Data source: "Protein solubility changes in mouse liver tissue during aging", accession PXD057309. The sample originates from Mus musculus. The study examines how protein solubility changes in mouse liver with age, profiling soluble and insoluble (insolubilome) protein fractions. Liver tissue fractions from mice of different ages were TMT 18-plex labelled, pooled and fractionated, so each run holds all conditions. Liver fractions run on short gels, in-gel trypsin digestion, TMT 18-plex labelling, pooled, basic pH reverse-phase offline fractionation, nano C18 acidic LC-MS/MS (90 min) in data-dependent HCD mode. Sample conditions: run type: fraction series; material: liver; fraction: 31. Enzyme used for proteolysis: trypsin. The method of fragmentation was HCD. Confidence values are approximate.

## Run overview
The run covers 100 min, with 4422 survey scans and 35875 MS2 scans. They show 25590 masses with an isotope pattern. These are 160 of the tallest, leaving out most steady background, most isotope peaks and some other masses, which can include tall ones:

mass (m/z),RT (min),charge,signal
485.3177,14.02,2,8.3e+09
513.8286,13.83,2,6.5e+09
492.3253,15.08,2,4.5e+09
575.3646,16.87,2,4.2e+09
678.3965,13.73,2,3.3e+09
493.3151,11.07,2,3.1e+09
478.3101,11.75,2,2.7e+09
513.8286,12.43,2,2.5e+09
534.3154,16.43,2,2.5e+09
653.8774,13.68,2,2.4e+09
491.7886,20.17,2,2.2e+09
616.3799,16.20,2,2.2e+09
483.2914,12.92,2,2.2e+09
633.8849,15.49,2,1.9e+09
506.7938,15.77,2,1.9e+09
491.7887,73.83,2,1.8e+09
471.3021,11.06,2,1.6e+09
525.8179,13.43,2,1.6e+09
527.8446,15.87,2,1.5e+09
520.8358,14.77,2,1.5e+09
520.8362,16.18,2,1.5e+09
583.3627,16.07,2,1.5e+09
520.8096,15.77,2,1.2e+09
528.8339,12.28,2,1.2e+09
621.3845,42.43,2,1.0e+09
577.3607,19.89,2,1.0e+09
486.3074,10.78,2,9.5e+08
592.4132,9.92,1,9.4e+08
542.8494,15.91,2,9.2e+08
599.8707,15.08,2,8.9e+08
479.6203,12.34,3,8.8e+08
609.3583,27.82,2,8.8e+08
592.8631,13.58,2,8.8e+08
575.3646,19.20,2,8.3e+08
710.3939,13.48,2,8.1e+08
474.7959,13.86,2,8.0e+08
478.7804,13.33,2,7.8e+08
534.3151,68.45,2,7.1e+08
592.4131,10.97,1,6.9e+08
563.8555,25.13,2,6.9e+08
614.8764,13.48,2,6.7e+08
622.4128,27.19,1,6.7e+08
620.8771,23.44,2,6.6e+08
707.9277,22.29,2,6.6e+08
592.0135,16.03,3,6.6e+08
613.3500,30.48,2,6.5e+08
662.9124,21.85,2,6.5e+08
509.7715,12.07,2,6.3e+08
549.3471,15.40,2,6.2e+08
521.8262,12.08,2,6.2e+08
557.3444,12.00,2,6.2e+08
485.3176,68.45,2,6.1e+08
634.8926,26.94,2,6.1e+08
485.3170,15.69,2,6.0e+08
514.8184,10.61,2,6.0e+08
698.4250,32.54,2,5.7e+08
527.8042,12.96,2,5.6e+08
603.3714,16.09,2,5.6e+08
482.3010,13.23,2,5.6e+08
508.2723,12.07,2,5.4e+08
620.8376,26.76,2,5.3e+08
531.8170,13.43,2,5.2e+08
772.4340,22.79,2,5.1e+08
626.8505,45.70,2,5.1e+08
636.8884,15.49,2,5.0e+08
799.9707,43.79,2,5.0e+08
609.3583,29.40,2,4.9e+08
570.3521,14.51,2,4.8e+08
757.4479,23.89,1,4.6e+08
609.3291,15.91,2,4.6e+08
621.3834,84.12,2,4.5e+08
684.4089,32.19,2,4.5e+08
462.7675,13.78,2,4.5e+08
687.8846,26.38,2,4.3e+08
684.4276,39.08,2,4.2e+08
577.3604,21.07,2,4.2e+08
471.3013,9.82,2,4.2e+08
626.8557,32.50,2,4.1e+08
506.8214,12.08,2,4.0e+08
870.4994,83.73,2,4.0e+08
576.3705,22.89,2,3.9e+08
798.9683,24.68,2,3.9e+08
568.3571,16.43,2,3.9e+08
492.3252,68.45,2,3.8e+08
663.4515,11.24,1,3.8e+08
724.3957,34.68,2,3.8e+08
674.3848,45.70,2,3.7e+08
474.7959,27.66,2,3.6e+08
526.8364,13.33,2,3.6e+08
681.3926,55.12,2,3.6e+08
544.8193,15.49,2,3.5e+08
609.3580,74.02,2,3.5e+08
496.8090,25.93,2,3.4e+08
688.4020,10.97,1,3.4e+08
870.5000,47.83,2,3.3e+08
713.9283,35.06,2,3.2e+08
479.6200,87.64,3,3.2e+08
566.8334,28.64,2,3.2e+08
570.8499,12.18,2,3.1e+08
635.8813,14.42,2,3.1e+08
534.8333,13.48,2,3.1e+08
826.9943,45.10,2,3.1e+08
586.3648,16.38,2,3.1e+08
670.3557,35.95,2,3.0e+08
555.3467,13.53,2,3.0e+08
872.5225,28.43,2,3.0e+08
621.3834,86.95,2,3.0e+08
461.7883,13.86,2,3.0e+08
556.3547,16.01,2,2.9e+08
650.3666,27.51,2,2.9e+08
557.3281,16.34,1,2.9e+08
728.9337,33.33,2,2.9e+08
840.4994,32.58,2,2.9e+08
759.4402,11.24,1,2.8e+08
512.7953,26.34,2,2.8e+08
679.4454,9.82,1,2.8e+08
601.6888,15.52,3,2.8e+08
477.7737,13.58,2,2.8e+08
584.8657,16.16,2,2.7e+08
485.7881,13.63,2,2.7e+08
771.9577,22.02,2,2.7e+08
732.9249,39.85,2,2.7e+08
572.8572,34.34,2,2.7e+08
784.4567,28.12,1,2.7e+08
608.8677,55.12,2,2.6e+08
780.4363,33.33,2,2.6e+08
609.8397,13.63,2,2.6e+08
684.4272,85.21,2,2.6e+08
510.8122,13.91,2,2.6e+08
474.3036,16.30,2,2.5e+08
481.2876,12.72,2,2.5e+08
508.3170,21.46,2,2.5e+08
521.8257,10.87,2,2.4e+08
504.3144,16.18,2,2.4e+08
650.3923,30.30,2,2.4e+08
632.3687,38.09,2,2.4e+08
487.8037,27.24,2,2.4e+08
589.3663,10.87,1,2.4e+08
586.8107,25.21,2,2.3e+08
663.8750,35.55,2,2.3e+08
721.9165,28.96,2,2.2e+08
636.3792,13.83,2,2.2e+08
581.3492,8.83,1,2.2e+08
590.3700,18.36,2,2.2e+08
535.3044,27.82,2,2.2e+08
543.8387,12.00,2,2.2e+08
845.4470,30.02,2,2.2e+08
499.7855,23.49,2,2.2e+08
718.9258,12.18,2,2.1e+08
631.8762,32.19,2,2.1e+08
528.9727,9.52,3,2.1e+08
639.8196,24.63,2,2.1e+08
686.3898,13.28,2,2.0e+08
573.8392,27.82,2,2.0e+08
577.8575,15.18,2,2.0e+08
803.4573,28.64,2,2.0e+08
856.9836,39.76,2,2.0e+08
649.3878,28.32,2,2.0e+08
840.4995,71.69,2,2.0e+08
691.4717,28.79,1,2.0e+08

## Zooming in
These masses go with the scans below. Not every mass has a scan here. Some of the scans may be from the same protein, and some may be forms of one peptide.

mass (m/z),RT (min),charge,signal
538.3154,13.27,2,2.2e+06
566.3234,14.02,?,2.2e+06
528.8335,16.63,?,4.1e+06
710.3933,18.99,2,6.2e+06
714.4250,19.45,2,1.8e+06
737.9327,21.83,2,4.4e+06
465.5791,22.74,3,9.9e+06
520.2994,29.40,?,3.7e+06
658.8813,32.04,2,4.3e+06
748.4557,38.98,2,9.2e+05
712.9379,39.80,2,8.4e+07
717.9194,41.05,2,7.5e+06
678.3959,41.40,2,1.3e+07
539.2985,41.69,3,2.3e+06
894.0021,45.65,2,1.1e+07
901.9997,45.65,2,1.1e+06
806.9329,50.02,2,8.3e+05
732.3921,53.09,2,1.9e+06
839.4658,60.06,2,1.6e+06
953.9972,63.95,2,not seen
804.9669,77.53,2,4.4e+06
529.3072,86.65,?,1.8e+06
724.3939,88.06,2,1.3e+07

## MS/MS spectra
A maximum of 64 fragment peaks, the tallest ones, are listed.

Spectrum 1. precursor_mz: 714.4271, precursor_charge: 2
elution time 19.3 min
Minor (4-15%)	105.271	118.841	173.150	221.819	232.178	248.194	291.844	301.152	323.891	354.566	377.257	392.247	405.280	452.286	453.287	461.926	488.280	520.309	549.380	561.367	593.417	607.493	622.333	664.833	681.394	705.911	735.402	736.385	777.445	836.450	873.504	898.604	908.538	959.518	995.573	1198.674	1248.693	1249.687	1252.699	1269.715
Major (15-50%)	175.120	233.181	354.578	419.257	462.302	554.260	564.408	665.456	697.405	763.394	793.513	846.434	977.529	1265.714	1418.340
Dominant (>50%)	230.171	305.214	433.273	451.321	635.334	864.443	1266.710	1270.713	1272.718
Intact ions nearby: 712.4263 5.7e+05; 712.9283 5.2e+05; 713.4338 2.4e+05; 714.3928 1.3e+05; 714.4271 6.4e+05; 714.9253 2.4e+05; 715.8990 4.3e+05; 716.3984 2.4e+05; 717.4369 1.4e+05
What each peak is:
m/z 305.214: whole tag
m/z 405.280: a1
m/z 433.273: b1
m/z 451.321: y1
m/z 520.309: b2
m/z 564.408: y2
m/z 635.334: b3
m/z 665.456: y3
m/z 705.911: precursor-NH3²⁺
m/z 735.402: a4
m/z 763.394: b4
m/z 793.513: y4
m/z 836.450: a5
m/z 846.434: b5-H2O
m/z 864.443: b5
m/z 908.538: y5
m/z 959.518: b6-H2O
m/z 977.529: b6
m/z 995.573: y6
Best hit: (tmtpro)-QSDQTIK(tmtpro) (prob. 0.99)

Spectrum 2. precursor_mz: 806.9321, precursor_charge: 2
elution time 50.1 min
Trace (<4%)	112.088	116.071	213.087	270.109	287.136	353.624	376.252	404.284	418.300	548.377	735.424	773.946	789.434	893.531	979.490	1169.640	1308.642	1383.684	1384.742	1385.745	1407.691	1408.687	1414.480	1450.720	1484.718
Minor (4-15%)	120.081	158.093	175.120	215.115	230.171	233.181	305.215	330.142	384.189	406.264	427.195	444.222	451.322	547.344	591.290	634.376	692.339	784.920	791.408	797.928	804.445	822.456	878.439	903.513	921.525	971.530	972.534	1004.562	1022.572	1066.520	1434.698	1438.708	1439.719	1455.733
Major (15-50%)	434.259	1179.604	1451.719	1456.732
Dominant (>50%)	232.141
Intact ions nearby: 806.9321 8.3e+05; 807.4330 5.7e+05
What each peak is:
m/z 112.088: imm. R-NH3
m/z 120.081: imm. F
m/z 158.093: y1-NH3
m/z 175.120: y1
m/z 213.087: int(PD)
m/z 215.115: y2-NH3
m/z 232.141: y2
m/z 270.109: int(PDG)
m/z 305.215: whole tag
m/z 330.142: y3-NH3
m/z 406.264: a1
m/z 427.195: y4-NH3
m/z 434.259: b1
m/z 444.222: y4
m/z 547.344: b2
m/z 591.290: y5
m/z 634.376: b3
m/z 692.339: y6
m/z 735.424: b4
m/z 791.408: y7
m/z 797.928: precursor-H2O²⁺
m/z 804.445: b5-H2O
m/z 822.456: b5
m/z 878.439: y8
m/z 893.531: a6
m/z 903.513: b6-H2O
m/z 921.525: b6
m/z 979.490: y9
m/z 1004.562: b7-H2O
m/z 1022.572: b7
m/z 1066.520: y10
m/z 1169.640: b8
m/z 1179.604: y11
Best hit: (tmtpro)-ELSTSVTFPDGR (prob. 0.99)

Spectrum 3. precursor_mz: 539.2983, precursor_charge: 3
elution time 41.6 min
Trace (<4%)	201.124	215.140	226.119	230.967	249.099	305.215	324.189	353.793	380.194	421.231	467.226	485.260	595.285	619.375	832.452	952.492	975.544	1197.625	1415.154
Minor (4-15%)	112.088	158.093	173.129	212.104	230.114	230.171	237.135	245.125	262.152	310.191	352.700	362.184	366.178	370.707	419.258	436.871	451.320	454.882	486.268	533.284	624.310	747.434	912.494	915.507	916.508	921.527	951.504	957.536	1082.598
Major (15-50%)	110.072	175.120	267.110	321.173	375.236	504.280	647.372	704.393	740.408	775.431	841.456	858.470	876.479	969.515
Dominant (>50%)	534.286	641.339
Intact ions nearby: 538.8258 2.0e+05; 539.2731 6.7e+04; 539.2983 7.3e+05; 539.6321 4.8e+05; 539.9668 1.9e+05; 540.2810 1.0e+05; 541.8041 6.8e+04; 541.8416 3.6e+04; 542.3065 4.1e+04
What each peak is:
m/z 110.072: imm. H
m/z 112.088: imm. R-NH3
m/z 158.093: y1-NH3
m/z 173.129: int(TV-CO)
m/z 175.120: y1
m/z 201.124: int(TV)
m/z 212.104: int(GAT-H2O)
m/z 230.114: int(GAT)
m/z 237.135: int(VH)
m/z 245.125: y2-NH3
m/z 249.099: int(HE-H2O)
m/z 262.152: y2
m/z 267.110: int(HE)
m/z 305.215: whole tag
m/z 321.173: y5²⁺
m/z 362.184: int(HEL-H2O)
m/z 366.178: int(VHE)
m/z 370.707: y6²⁺
m/z 375.236: y3
m/z 380.194: int(HEL)
m/z 419.258: b1
m/z 421.231: y7²⁺
m/z 467.226: int(TVHE)
m/z 485.260: y9²⁺
m/z 486.268: y4-H2O
m/z 504.280: y4
m/z 534.286: b2
m/z 619.375: a3
m/z 624.310: y5-NH3
m/z 641.339: y5
m/z 647.372: b3
m/z 704.393: b4
m/z 740.408: y6
m/z 747.434: a5
m/z 775.431: b5
m/z 841.456: y7
m/z 858.470: b6-H2O
m/z 876.479: b6
m/z 912.494: y8
m/z 951.504: y9-H2O
m/z 952.492: y9-NH3
m/z 957.536: b7-H2O
m/z 969.515: y9
m/z 975.544: b7
m/z 1082.598: y10
m/z 1197.625: y11
Best hit: (tmtpro)-NDIGATVHELSR (prob. 0.99)

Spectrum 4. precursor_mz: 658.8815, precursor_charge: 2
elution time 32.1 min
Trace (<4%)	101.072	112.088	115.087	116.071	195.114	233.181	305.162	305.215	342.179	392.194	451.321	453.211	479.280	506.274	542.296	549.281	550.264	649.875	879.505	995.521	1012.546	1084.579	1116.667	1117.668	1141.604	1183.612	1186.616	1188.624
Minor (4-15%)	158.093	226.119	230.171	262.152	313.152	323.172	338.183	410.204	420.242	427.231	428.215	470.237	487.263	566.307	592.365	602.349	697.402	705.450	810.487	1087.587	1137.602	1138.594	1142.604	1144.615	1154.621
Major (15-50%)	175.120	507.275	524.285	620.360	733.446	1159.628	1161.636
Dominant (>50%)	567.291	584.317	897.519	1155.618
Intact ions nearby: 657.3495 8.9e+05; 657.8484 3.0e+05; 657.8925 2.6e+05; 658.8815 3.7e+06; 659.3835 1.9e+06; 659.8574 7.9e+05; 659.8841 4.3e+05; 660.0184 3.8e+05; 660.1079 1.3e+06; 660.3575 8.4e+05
What each peak is:
m/z 101.072: imm. Q
m/z 112.088: imm. R-NH3
m/z 158.093: y1-NH3
m/z 175.120: y1
m/z 195.114: int(PP)
m/z 226.119: int(PQ)
m/z 262.152: y2
m/z 305.215: whole tag
m/z 313.152: int(PQS)
m/z 323.172: int(PPQ)
m/z 410.204: int(PPQS)
m/z 420.242: b1
m/z 470.237: y4-NH3
m/z 479.280: a2
m/z 487.263: y4
m/z 507.275: b2
m/z 566.307: y5-H2O
m/z 567.291: y5-NH3
m/z 584.317: y5
m/z 592.365: a3
m/z 602.349: b3-H2O
m/z 620.360: b3
m/z 649.875: precursor-H2O²⁺
m/z 697.402: y6
m/z 705.450: a4
m/z 733.446: b4
m/z 810.487: y7
m/z 879.505: y8-H2O
m/z 897.519: y8
Best hit: (tmtpro)-DSLIPPQSR (prob. 0.99)

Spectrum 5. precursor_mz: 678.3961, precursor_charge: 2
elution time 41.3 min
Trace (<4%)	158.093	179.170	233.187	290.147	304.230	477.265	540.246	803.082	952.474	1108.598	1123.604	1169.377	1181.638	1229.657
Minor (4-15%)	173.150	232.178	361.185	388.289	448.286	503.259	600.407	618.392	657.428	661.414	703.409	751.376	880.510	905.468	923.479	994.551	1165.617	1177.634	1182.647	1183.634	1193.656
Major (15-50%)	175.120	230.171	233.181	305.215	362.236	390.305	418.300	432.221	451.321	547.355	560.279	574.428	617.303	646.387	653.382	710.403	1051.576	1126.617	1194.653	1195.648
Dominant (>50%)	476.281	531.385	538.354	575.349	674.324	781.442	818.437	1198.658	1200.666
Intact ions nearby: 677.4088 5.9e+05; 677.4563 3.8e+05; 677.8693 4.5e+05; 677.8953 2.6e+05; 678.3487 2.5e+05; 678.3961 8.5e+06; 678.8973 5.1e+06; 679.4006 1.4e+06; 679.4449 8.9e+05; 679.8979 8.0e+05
What each peak is:
m/z 305.215: whole tag
m/z 362.236: b1
m/z 448.286: a2
m/z 451.321: y1
m/z 476.281: b2
m/z 538.354: y2
m/z 547.355: a3
m/z 575.349: b3
m/z 618.392: a4
m/z 646.387: b4
m/z 653.382: y3
m/z 703.409: b5
m/z 710.403: y4
m/z 781.442: y5
m/z 818.437: b6
m/z 880.510: y6
m/z 905.468: b7
m/z 994.551: y7
Best hit: (tmtpro)-GNVAGDSK(tmtpro) (prob. 0.99)

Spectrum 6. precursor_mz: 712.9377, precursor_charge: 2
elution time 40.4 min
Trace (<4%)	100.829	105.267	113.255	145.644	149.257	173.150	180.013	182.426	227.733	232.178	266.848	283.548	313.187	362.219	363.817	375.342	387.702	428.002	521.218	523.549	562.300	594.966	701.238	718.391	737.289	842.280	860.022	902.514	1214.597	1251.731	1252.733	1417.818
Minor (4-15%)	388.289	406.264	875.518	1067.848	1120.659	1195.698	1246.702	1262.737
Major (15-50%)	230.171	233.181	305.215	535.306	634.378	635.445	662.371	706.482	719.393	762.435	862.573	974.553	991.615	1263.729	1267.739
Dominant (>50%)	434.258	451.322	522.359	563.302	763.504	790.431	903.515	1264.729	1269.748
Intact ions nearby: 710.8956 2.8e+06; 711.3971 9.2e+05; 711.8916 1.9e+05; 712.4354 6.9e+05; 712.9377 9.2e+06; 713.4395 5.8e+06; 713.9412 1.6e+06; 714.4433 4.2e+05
What each peak is:
m/z 305.215: whole tag
m/z 313.187: int(GALA)
m/z 406.264: a1
m/z 434.258: b1
m/z 451.322: y1
m/z 522.359: y2
m/z 535.306: a2
m/z 563.302: b2
m/z 634.378: a3
m/z 635.445: y3
m/z 662.371: b3
m/z 706.482: y4
m/z 719.393: b4
m/z 762.435: a5
m/z 763.504: y5
m/z 790.431: b5
m/z 862.573: y6
m/z 875.518: a6
m/z 903.515: b6
m/z 974.553: b7
m/z 991.615: y7
Best hit: (tmtpro)-EEVGALAK(tmtpro) (prob. 0.99)

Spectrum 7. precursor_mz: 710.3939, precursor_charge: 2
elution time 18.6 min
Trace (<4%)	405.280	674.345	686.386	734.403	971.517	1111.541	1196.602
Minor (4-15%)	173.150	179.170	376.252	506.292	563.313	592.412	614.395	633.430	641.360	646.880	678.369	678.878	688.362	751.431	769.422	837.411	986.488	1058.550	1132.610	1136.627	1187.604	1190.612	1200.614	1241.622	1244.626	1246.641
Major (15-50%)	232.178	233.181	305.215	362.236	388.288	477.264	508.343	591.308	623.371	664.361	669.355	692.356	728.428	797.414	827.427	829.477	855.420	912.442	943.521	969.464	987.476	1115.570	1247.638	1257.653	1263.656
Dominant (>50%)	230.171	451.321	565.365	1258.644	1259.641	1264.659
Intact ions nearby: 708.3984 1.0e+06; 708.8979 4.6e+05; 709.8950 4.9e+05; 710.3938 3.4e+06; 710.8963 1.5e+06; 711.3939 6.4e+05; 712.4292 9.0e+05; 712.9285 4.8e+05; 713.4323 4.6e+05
What each peak is:
m/z 305.215: whole tag
m/z 362.236: b1
m/z 451.321: y1
m/z 477.264: b2
m/z 508.343: y2
m/z 563.313: a3
m/z 565.365: y3
m/z 591.308: b3
m/z 664.361: a4
m/z 674.345: b4-H2O
m/z 692.356: b4
m/z 728.428: y4
m/z 827.427: a5
m/z 829.477: y5
m/z 837.411: b5-H2O
m/z 855.420: b5
m/z 912.442: b6
m/z 943.521: y6
m/z 969.464: b7
m/z 1058.550: y7
Best hit: (tmtpro)-GDNTYGGK(tmtpro) (prob. 0.99)

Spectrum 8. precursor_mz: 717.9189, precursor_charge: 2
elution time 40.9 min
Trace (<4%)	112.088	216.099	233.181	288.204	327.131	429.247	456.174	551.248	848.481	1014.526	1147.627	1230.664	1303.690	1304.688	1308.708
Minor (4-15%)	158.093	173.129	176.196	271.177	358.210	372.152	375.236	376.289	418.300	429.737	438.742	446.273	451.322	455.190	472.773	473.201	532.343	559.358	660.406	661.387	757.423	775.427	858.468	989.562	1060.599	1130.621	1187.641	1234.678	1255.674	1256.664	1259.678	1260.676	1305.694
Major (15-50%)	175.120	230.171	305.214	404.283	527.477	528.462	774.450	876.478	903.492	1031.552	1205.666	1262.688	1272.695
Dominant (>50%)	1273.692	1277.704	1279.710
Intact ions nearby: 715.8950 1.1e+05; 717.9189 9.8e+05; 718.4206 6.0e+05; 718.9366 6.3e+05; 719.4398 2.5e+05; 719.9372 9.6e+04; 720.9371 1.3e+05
What each peak is:
m/z 112.088: imm. R-NH3
m/z 158.093: y1-NH3
m/z 175.120: y1
m/z 271.177: y2-NH3
m/z 288.204: y2
m/z 305.214: whole tag
m/z 358.210: y3-NH3
m/z 372.152: int(QEN)
m/z 375.236: y3
m/z 376.289: a1
m/z 404.283: b1
m/z 429.247: y4-NH3
m/z 446.273: y4
m/z 473.201: int(QENT)
m/z 532.343: b2
m/z 559.358: y5
m/z 660.406: y6
m/z 661.387: b3
m/z 757.423: b4-H2O
m/z 774.450: y7
m/z 775.427: b4
m/z 848.481: a5
m/z 858.468: b5-H2O
m/z 876.478: b5
m/z 903.492: y8
m/z 989.562: b6
m/z 1014.526: y9-NH3
m/z 1031.552: y9
m/z 1060.599: b7
m/z 1147.627: b8
Best hit: (tmtpro)-VQENTIASLR (prob. 0.99)

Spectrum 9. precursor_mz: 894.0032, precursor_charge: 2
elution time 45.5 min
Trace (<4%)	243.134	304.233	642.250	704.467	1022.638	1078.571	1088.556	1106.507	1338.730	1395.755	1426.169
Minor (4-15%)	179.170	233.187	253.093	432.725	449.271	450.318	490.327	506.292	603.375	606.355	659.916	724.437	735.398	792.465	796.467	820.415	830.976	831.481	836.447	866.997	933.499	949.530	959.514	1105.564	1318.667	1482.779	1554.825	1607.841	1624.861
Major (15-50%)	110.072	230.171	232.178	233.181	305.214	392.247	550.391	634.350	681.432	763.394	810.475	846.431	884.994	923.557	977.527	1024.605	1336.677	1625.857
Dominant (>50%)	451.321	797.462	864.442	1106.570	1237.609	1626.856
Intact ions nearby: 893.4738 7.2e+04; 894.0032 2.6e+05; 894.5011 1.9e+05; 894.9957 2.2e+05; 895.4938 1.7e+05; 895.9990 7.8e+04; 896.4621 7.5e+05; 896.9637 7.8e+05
What each peak is:
m/z 243.134: int(IE)
m/z 305.214: whole tag
m/z 392.247: b1
m/z 449.271: b2
m/z 451.321: y1
m/z 506.292: b3
m/z 550.391: y2
m/z 606.355: a4
m/z 634.350: b4
m/z 681.432: y3
m/z 735.398: a5
m/z 763.394: b5
m/z 792.465: y4-H2O
m/z 810.475: y4
m/z 836.447: a6
m/z 846.431: b6-H2O
m/z 864.442: b6
m/z 884.994: precursor-H2O²⁺
m/z 923.557: y5
m/z 949.530: a7
m/z 959.514: b7-H2O
m/z 977.527: b7
m/z 1024.605: y6
m/z 1078.571: a8
m/z 1088.556: b8-H2O
m/z 1106.570: b8
m/z 1237.609: b9
m/z 1318.667: b10-H2O
m/z 1336.677: b10
m/z 1338.730: y9
m/z 1395.755: y10
Best hit: (tmtpro)-SGGQETIEMVK(tmtpro) (prob. 0.99)

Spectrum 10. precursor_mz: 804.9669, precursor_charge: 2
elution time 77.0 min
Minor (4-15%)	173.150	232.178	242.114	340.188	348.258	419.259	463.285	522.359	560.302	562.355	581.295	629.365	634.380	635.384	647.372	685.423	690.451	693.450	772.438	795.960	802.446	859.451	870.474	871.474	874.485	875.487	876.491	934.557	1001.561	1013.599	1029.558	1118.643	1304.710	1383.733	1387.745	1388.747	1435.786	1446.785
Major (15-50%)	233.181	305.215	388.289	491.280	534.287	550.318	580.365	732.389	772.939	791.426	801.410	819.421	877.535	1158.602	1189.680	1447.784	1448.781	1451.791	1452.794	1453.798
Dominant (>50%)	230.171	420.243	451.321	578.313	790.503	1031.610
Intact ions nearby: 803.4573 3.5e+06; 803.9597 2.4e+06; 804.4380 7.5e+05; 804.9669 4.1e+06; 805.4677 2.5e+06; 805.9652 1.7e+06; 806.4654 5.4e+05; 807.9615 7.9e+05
What each peak is:
m/z 242.114: int(SPG)
m/z 305.215: whole tag
m/z 340.188: int(PLE)
m/z 420.243: b1
m/z 451.321: y1
m/z 463.285: a2
m/z 491.280: b2
m/z 550.318: a3
m/z 560.302: b3-H2O
m/z 562.355: y2-H2O
m/z 578.313: b3
m/z 580.365: y2
m/z 581.295: int(PGSPLE)
m/z 693.450: y3
m/z 732.389: b5
m/z 790.503: y4
m/z 791.426: a6
m/z 795.960: precursor-H2O²⁺
m/z 801.410: b6-H2O
m/z 819.421: b6
m/z 877.535: y5
m/z 934.557: y6
m/z 1001.561: a8
m/z 1013.599: y7-H2O
m/z 1029.558: b8
m/z 1031.610: y7
m/z 1118.643: y8
m/z 1158.602: b9
m/z 1189.680: y9
Best hit: (tmtpro)-DASPGSPLEK(tmtpro) (prob. 0.90)

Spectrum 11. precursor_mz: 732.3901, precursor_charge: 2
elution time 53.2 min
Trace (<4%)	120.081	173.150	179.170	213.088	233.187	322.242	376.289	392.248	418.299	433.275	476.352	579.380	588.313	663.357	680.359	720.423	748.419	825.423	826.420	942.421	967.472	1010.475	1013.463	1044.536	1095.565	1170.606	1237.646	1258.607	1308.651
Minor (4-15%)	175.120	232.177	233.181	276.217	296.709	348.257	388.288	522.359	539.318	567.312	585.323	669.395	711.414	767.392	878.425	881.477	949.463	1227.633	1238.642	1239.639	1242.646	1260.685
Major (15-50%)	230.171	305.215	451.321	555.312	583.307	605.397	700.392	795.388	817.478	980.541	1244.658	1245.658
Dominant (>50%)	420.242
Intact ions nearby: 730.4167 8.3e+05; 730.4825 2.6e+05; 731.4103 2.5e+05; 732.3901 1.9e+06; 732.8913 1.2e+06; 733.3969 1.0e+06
What each peak is:
m/z 305.215: whole tag
m/z 392.248: a1
m/z 420.242: b1
m/z 451.321: y1
m/z 522.359: y2
m/z 555.312: a2
m/z 583.307: b2
m/z 605.397: y3-CH4SO
m/z 669.395: y3
m/z 680.359: b3
m/z 700.392: precursor-CH4SO²⁺
m/z 720.423: y4-CH4SO
m/z 767.392: y4-NH3
m/z 795.388: b4
m/z 817.478: y5-CH4SO
m/z 878.425: b5-CH4SO
m/z 881.477: y5
m/z 942.421: b5
m/z 949.463: b6-CH4SO
m/z 980.541: y6-CH4SO
m/z 1013.463: b6
m/z 1044.536: y6
Best hit: (tmtpro)-DYPDM(ox)AK(tmtpro) (prob. 0.99)

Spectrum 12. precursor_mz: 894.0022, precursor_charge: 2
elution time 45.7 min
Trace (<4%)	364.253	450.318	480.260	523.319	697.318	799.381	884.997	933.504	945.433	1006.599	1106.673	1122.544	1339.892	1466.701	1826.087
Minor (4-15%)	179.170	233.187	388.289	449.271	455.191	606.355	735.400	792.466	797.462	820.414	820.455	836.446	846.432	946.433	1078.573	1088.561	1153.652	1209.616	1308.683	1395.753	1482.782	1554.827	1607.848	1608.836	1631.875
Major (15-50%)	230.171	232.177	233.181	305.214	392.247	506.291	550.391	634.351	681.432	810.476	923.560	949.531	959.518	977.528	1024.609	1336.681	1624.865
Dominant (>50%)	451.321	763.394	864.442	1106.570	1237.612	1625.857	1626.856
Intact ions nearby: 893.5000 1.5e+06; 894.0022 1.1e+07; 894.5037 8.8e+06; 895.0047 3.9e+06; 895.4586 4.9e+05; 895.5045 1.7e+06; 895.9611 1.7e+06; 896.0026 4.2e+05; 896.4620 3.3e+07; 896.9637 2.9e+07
Same precursor as scan 9 and at about the same time. Recurring here: scan 9's b10, y1, y2, y3, y4, y5, y6 and y10.
What each peak is:
m/z 305.214: whole tag
m/z 364.253: a1
m/z 392.247: b1
m/z 449.271: b2
m/z 451.321: y1
m/z 506.291: b3
m/z 550.391: y2
m/z 606.355: a4
m/z 634.351: b4
m/z 681.432: y3
m/z 735.400: a5
m/z 763.394: b5
m/z 792.466: y4-H2O
m/z 810.476: y4
m/z 836.446: a6
m/z 846.432: b6-H2O
m/z 864.442: b6
m/z 884.997: precursor-H2O²⁺
m/z 923.560: y5
m/z 949.531: a7
m/z 959.518: b7-H2O
m/z 977.528: b7
m/z 1006.599: y6-H2O
m/z 1024.609: y6
m/z 1078.573: a8
m/z 1088.561: b8-H2O
m/z 1106.570: b8
m/z 1153.652: y7
m/z 1209.616: a9
m/z 1237.612: b9
m/z 1308.683: a10
m/z 1336.681: b10
m/z 1395.753: y10
Best hit: (tmtpro)-SGGQETIEMVK(tmtpro) (prob. 0.99)

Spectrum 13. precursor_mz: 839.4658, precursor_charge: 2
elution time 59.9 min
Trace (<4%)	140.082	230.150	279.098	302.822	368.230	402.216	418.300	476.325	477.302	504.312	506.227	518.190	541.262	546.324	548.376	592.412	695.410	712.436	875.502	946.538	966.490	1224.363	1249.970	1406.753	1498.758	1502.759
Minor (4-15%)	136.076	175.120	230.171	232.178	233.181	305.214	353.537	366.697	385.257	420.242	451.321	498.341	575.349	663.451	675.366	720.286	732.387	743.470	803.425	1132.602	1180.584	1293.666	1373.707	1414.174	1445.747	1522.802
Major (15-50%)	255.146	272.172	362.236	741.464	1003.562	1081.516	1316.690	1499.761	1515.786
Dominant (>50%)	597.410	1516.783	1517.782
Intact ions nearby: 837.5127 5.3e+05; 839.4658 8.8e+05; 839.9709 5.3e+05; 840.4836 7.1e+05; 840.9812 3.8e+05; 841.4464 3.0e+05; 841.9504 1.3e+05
What each peak is:
m/z 136.076: imm. Y
m/z 175.120: y1
m/z 255.146: y2-NH3
m/z 272.172: y2
m/z 279.098: int(YD)
m/z 305.214: whole tag
m/z 362.236: b1
m/z 368.230: y3-NH3
m/z 385.257: y3
m/z 498.341: y4
m/z 546.324: b3
m/z 597.410: y5
m/z 675.366: b4
m/z 695.410: y6-NH3
m/z 712.436: y6
m/z 732.387: b5
m/z 803.425: b6
m/z 875.502: y7
m/z 946.538: y8
m/z 966.490: b7
m/z 1003.562: y9
m/z 1081.516: b8
m/z 1132.602: y10
m/z 1180.584: b9
m/z 1293.666: b10
m/z 1316.690: y12
m/z 1406.753: b11
Best hit: (tmtpro)-GPSEGAYDVILPR (prob. 0.99)

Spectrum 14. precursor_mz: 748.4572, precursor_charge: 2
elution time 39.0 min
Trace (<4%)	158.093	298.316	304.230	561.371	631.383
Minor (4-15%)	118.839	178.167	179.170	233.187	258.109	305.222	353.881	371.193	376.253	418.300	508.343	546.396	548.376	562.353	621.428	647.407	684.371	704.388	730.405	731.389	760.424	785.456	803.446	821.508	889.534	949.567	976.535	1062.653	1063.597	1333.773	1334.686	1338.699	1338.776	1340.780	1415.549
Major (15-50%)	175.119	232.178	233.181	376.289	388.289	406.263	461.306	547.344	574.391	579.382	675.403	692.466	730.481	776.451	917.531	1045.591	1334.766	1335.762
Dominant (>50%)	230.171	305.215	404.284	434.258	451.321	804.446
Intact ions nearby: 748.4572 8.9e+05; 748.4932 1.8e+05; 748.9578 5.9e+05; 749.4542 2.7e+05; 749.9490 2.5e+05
What each peak is:
m/z 258.109: int(QE)
m/z 305.215: whole tag
m/z 371.193: int(IQE)
m/z 406.263: a1
m/z 434.258: b1
m/z 451.321: y1
m/z 547.344: b2
m/z 561.371: y2-H2O
m/z 562.353: y2-NH3
m/z 579.382: y2
m/z 647.407: a3
m/z 675.403: b3
m/z 692.466: y3
m/z 776.451: a4
m/z 804.446: b4
m/z 821.508: y4
m/z 889.534: a5
m/z 917.531: b5
m/z 949.567: y5
m/z 1045.591: b6
m/z 1062.653: y6
Best hit: (tmtpro)-EIQEIQK(tmtpro) (prob. 0.50) / (tmtpro)-ELQELQK(tmtpro) (prob. 0.50)
These differ only by I and L, which have the same mass.

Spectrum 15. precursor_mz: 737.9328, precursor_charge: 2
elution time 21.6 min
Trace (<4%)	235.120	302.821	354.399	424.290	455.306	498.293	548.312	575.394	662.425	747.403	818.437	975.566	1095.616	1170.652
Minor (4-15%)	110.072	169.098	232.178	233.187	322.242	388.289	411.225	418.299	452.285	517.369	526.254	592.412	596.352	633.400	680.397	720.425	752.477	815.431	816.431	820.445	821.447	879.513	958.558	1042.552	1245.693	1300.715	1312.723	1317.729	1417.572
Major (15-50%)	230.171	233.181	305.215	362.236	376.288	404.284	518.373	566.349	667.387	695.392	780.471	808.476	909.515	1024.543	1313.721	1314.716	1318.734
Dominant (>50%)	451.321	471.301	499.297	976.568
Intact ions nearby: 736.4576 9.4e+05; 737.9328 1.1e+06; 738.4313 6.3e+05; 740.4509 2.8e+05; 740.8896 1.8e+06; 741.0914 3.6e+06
What each peak is:
m/z 110.072: imm. H
m/z 169.098: int(PA)
m/z 235.120: int(HP)
m/z 305.215: whole tag
m/z 362.236: b1
m/z 411.225: int(PALE)
m/z 451.321: y1
m/z 471.301: a2
m/z 499.297: b2
m/z 526.254: int(PALED)
m/z 548.312: y7-H2O²⁺
m/z 566.349: y2
m/z 596.352: b3
m/z 667.387: b4
m/z 695.392: y3
m/z 752.477: a5
m/z 780.471: b5
m/z 808.476: y4
m/z 879.513: y5
m/z 909.515: b6
m/z 958.558: y6-H2O
m/z 976.568: y6
m/z 1024.543: b7
m/z 1095.616: y7-H2O
Best hit: (tmtpro)-GHPALEDK(tmtpro) (prob. 0.99)

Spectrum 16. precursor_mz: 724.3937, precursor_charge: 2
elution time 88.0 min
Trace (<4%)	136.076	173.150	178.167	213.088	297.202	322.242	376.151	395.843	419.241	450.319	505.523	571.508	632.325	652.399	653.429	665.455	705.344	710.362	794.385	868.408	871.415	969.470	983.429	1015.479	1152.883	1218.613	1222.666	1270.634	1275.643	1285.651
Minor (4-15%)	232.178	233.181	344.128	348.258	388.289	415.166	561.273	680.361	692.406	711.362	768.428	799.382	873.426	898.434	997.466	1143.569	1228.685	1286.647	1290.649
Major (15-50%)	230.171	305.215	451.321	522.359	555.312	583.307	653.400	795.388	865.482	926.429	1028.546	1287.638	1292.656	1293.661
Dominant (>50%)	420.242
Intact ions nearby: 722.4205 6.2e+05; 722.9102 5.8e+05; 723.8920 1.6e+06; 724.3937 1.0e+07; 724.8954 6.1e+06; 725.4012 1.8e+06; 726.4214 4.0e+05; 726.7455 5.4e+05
Relative to scan 11, the neutral mass is about 15.99 Da lighter. Shared peaks include scan 11's b1, b2, b3, b4, y1 and y2. Shifted by that mass: that scan's b5 to 926.429, b6 to 997.466, y3 to 653.400, y5 to 865.482, y6 to 1028.546.
What each peak is:
m/z 136.076: imm. Y
m/z 213.088: int(PD)
m/z 305.215: whole tag
m/z 344.128: int(PDM)
m/z 376.151: int(YPD)
m/z 415.166: int(PDMA)
m/z 420.242: b1
m/z 451.321: y1
m/z 522.359: y2
m/z 555.312: a2
m/z 583.307: b2
m/z 653.400: y3
m/z 680.361: b3
m/z 768.428: y4
m/z 795.388: b4
m/z 865.482: y5
m/z 898.434: a5
m/z 926.429: b5
m/z 969.470: a6
m/z 997.466: b6
m/z 1028.546: y6
Best hit: (tmtpro)-DYPDMAK(tmtpro) (prob. 0.99)

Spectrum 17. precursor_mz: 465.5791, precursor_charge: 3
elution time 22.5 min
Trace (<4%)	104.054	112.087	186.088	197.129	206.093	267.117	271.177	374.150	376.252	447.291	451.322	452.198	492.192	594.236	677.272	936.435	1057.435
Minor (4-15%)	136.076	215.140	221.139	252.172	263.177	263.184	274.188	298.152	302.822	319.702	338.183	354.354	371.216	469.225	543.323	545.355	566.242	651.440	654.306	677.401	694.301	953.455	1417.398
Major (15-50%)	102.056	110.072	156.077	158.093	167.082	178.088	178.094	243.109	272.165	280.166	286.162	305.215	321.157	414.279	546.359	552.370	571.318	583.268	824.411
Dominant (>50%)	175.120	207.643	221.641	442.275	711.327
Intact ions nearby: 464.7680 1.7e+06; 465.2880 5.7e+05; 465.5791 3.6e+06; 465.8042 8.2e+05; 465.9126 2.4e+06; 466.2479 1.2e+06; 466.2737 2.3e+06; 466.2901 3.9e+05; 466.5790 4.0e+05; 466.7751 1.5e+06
What each peak is:
m/z 102.056: imm. E
m/z 104.054: imm. M
m/z 110.072: imm. H
m/z 112.087: imm. R-NH3
m/z 136.076: imm. Y
m/z 158.093: y1-NH3
m/z 175.120: y1
m/z 186.088: int(AN)
m/z 221.641: b1²⁺
m/z 243.109: int(GAN)
m/z 286.162: b2²⁺
m/z 305.215: whole tag
m/z 321.157: y2-NH3
m/z 338.183: y2
m/z 371.216: b4²⁺
m/z 374.150: int(GANM)
m/z 414.279: a1
m/z 442.275: b1
m/z 452.198: y3-NH3
m/z 469.225: y3
m/z 543.323: a2
m/z 566.242: y4-NH3
m/z 571.318: b2
m/z 583.268: y4
m/z 654.306: y5
m/z 694.301: y6-NH3
m/z 711.327: y6
m/z 824.411: y7
m/z 936.435: y8-NH3
m/z 953.455: y8
Best hit: (tmtpro)-HELGANMYR (prob. 0.99)

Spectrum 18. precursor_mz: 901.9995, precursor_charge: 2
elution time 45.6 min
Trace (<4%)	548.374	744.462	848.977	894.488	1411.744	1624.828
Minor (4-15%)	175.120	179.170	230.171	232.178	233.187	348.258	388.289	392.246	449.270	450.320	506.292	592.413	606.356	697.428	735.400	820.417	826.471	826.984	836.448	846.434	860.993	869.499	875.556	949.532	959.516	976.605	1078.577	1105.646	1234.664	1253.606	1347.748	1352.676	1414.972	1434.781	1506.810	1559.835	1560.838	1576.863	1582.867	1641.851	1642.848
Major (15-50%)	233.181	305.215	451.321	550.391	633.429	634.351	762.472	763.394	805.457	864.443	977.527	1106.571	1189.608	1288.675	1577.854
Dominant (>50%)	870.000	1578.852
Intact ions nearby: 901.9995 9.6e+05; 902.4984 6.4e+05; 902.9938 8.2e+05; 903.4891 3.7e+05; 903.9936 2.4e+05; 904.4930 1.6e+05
Against scan 9, this peptide measures about 15.99 Da heavier. Shared peaks include scan 9's b3, b4, b5, b6, b7, b8, y1 and y2. Moved by the same mass: that scan's b9 to 1253.606, b10 to 1352.676, y3 to 697.428, y4 to 826.471, y10 to 1411.744.
What each peak is:
m/z 305.215: whole tag
m/z 392.246: b1
m/z 449.270: b2
m/z 451.321: y1
m/z 506.292: b3
m/z 550.391: y2
m/z 606.356: a4
m/z 633.429: y3-CH4SO
m/z 634.351: b4
m/z 697.428: y3
m/z 735.400: a5
m/z 762.472: y4-CH4SO
m/z 763.394: b5
m/z 826.471: y4
m/z 836.448: a6
m/z 846.434: b6-H2O
m/z 864.443: b6
m/z 870.000: precursor-CH4SO²⁺
m/z 875.556: y5-CH4SO
m/z 949.532: a7
m/z 959.516: b7-H2O
m/z 976.605: y6-CH4SO
m/z 977.527: b7
m/z 1078.577: a8
m/z 1105.646: y7-CH4SO
m/z 1106.571: b8
m/z 1189.608: b9-CH4SO
m/z 1253.606: b9
m/z 1288.675: b10-CH4SO
m/z 1347.748: y10-CH4SO
m/z 1352.676: b10
m/z 1411.744: y10
Best hit: (tmtpro)-SGGQETIEM(ox)VK(tmtpro) (prob. 0.99)

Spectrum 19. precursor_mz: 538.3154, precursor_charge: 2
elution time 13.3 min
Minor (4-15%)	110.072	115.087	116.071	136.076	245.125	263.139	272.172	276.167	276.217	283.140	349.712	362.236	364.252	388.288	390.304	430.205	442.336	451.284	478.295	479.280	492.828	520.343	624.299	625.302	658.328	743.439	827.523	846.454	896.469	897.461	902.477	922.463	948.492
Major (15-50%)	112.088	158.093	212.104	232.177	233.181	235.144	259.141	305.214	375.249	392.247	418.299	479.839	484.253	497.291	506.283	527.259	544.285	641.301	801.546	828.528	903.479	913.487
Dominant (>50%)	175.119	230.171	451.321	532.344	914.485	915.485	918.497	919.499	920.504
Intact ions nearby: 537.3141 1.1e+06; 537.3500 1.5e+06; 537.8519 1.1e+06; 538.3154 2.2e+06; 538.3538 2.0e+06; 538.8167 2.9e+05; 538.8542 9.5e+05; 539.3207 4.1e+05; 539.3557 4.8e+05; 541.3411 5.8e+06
What each peak is:
m/z 112.088: imm. R-NH3
m/z 158.093: y1-NH3
m/z 175.119: y1
m/z 245.125: y2-NH3
m/z 283.140: int(PNA)
m/z 305.214: whole tag
m/z 390.304: a1
m/z 418.299: b1
m/z 430.205: y4-NH3
m/z 527.259: y5-NH3
m/z 532.344: b2
m/z 544.285: y5
m/z 641.301: y6-NH3
m/z 658.328: y6
m/z 743.439: b4
Best hit: (tmtpro)-LNPNASR (prob. 0.95)

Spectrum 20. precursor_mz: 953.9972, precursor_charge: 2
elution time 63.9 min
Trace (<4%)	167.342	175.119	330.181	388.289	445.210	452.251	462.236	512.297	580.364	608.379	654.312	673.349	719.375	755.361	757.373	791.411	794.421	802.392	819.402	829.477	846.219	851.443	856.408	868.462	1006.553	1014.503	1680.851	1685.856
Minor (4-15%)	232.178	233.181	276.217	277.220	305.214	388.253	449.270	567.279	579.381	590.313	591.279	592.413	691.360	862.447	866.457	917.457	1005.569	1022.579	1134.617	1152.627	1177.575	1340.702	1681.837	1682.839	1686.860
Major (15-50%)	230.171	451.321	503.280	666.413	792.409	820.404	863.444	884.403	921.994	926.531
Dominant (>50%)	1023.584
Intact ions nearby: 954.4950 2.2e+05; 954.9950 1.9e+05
What each peak is:
m/z 305.214: whole tag
m/z 445.210: int(PPYS)
m/z 451.321: y1
m/z 452.251: b1
m/z 503.280: b2-CH4SO
m/z 512.297: y6²⁺
m/z 567.279: b2
m/z 579.381: y2
m/z 590.313: b3-CH4SO
m/z 654.312: b3
m/z 666.413: y3
m/z 691.360: b4-CH4SO
m/z 755.361: b4
m/z 820.404: b5-CH4SO
m/z 829.477: y4
m/z 856.408: a5
m/z 884.403: b5
m/z 917.457: b6-CH4SO
m/z 921.994: precursor-CH4SO²⁺
m/z 926.531: y5
m/z 1005.569: y6-H2O
m/z 1006.553: y6-NH3
m/z 1023.584: y6
m/z 1134.617: y7-H2O
m/z 1152.627: y7
m/z 1177.575: b8-CH4SO
m/z 1340.702: y9
Best hit: (tmtpro)-M(ox)DSTEPPYSQK(tmtpro) (prob. 0.99)

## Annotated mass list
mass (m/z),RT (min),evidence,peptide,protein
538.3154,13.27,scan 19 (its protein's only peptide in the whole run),(tmtpro)-LNPNASR,Nob1 (rests on one peptide)
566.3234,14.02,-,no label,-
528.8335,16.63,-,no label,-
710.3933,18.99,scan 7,(tmtpro)-GDNTYGGK(tmtpro),Scp2
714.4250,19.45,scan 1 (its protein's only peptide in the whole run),(tmtpro)-QSDQTIK(tmtpro),Arhgap45 (rests on one peptide)
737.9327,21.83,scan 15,(tmtpro)-GHPALEDK(tmtpro),Chdh
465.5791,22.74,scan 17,(tmtpro)-HELGANMYR,Chdh
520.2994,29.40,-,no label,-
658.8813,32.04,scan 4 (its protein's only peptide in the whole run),(tmtpro)-DSLIPPQSR,Lemd2 (rests on one peptide)
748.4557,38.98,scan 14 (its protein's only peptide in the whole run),(tmtpro)-EIQEIQK(tmtpro) (I or L uncertain),Dync2i1 (or a close relative) (rests on one peptide)
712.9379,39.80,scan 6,(tmtpro)-EEVGALAK(tmtpro),Pah
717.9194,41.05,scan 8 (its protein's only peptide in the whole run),(tmtpro)-VQENTIASLR,Gpcpd1 (rests on one peptide)
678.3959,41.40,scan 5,(tmtpro)-GNVAGDSK(tmtpro),Eef1a1
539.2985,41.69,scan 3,(tmtpro)-NDIGATVHELSR,Pah
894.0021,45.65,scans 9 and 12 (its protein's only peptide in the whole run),(tmtpro)-SGGQETIEMVK(tmtpro),Dsc2 (rests on one peptide)
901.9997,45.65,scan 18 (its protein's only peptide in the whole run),(tmtpro)-SGGQETIEM(ox)VK(tmtpro),Dsc2 (rests on one peptide)
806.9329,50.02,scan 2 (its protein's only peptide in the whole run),(tmtpro)-ELSTSVTFPDGR,Cyp4a10 (rests on one peptide)
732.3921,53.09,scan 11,(tmtpro)-DYPDM(ox)AK(tmtpro),Scp2
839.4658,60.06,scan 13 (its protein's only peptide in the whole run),(tmtpro)-GPSEGAYDVILPR,Gprc5c (rests on one peptide)
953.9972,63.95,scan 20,(tmtpro)-M(ox)DSTEPPYSQK(tmtpro),Eef1a1
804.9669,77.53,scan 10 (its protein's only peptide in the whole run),(tmtpro)-DASPGSPLEK(tmtpro),Hmgcs2 (rests on one peptide)
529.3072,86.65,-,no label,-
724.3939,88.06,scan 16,(tmtpro)-DYPDMAK(tmtpro),Scp2

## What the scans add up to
- Scans 3 and 6: 2 peptides of Phenylalanine-4-hydroxylase (Pah, P16331). These scans cover residues 43-50 and 100-111 of its 453 residues.
- Scans 5 and 20: 2 peptides of Elongation factor 1-alpha 1 (Eef1a1, P10126). These scans cover residues 155-165 and 323-330 of its 462 residues.
- Scans 7, 11 and 16: 2 peptides of Sterol carrier protein 2 (Scp2, P32020). These scans cover residues 34-40 and 334-341 of its 547 residues.
- Scans 15 and 17: 2 peptides of Choline dehydrogenase, mitochondrial (Chdh, Q8BJ64). These scans cover residues 175-183 and 575-582 of its 596 residues.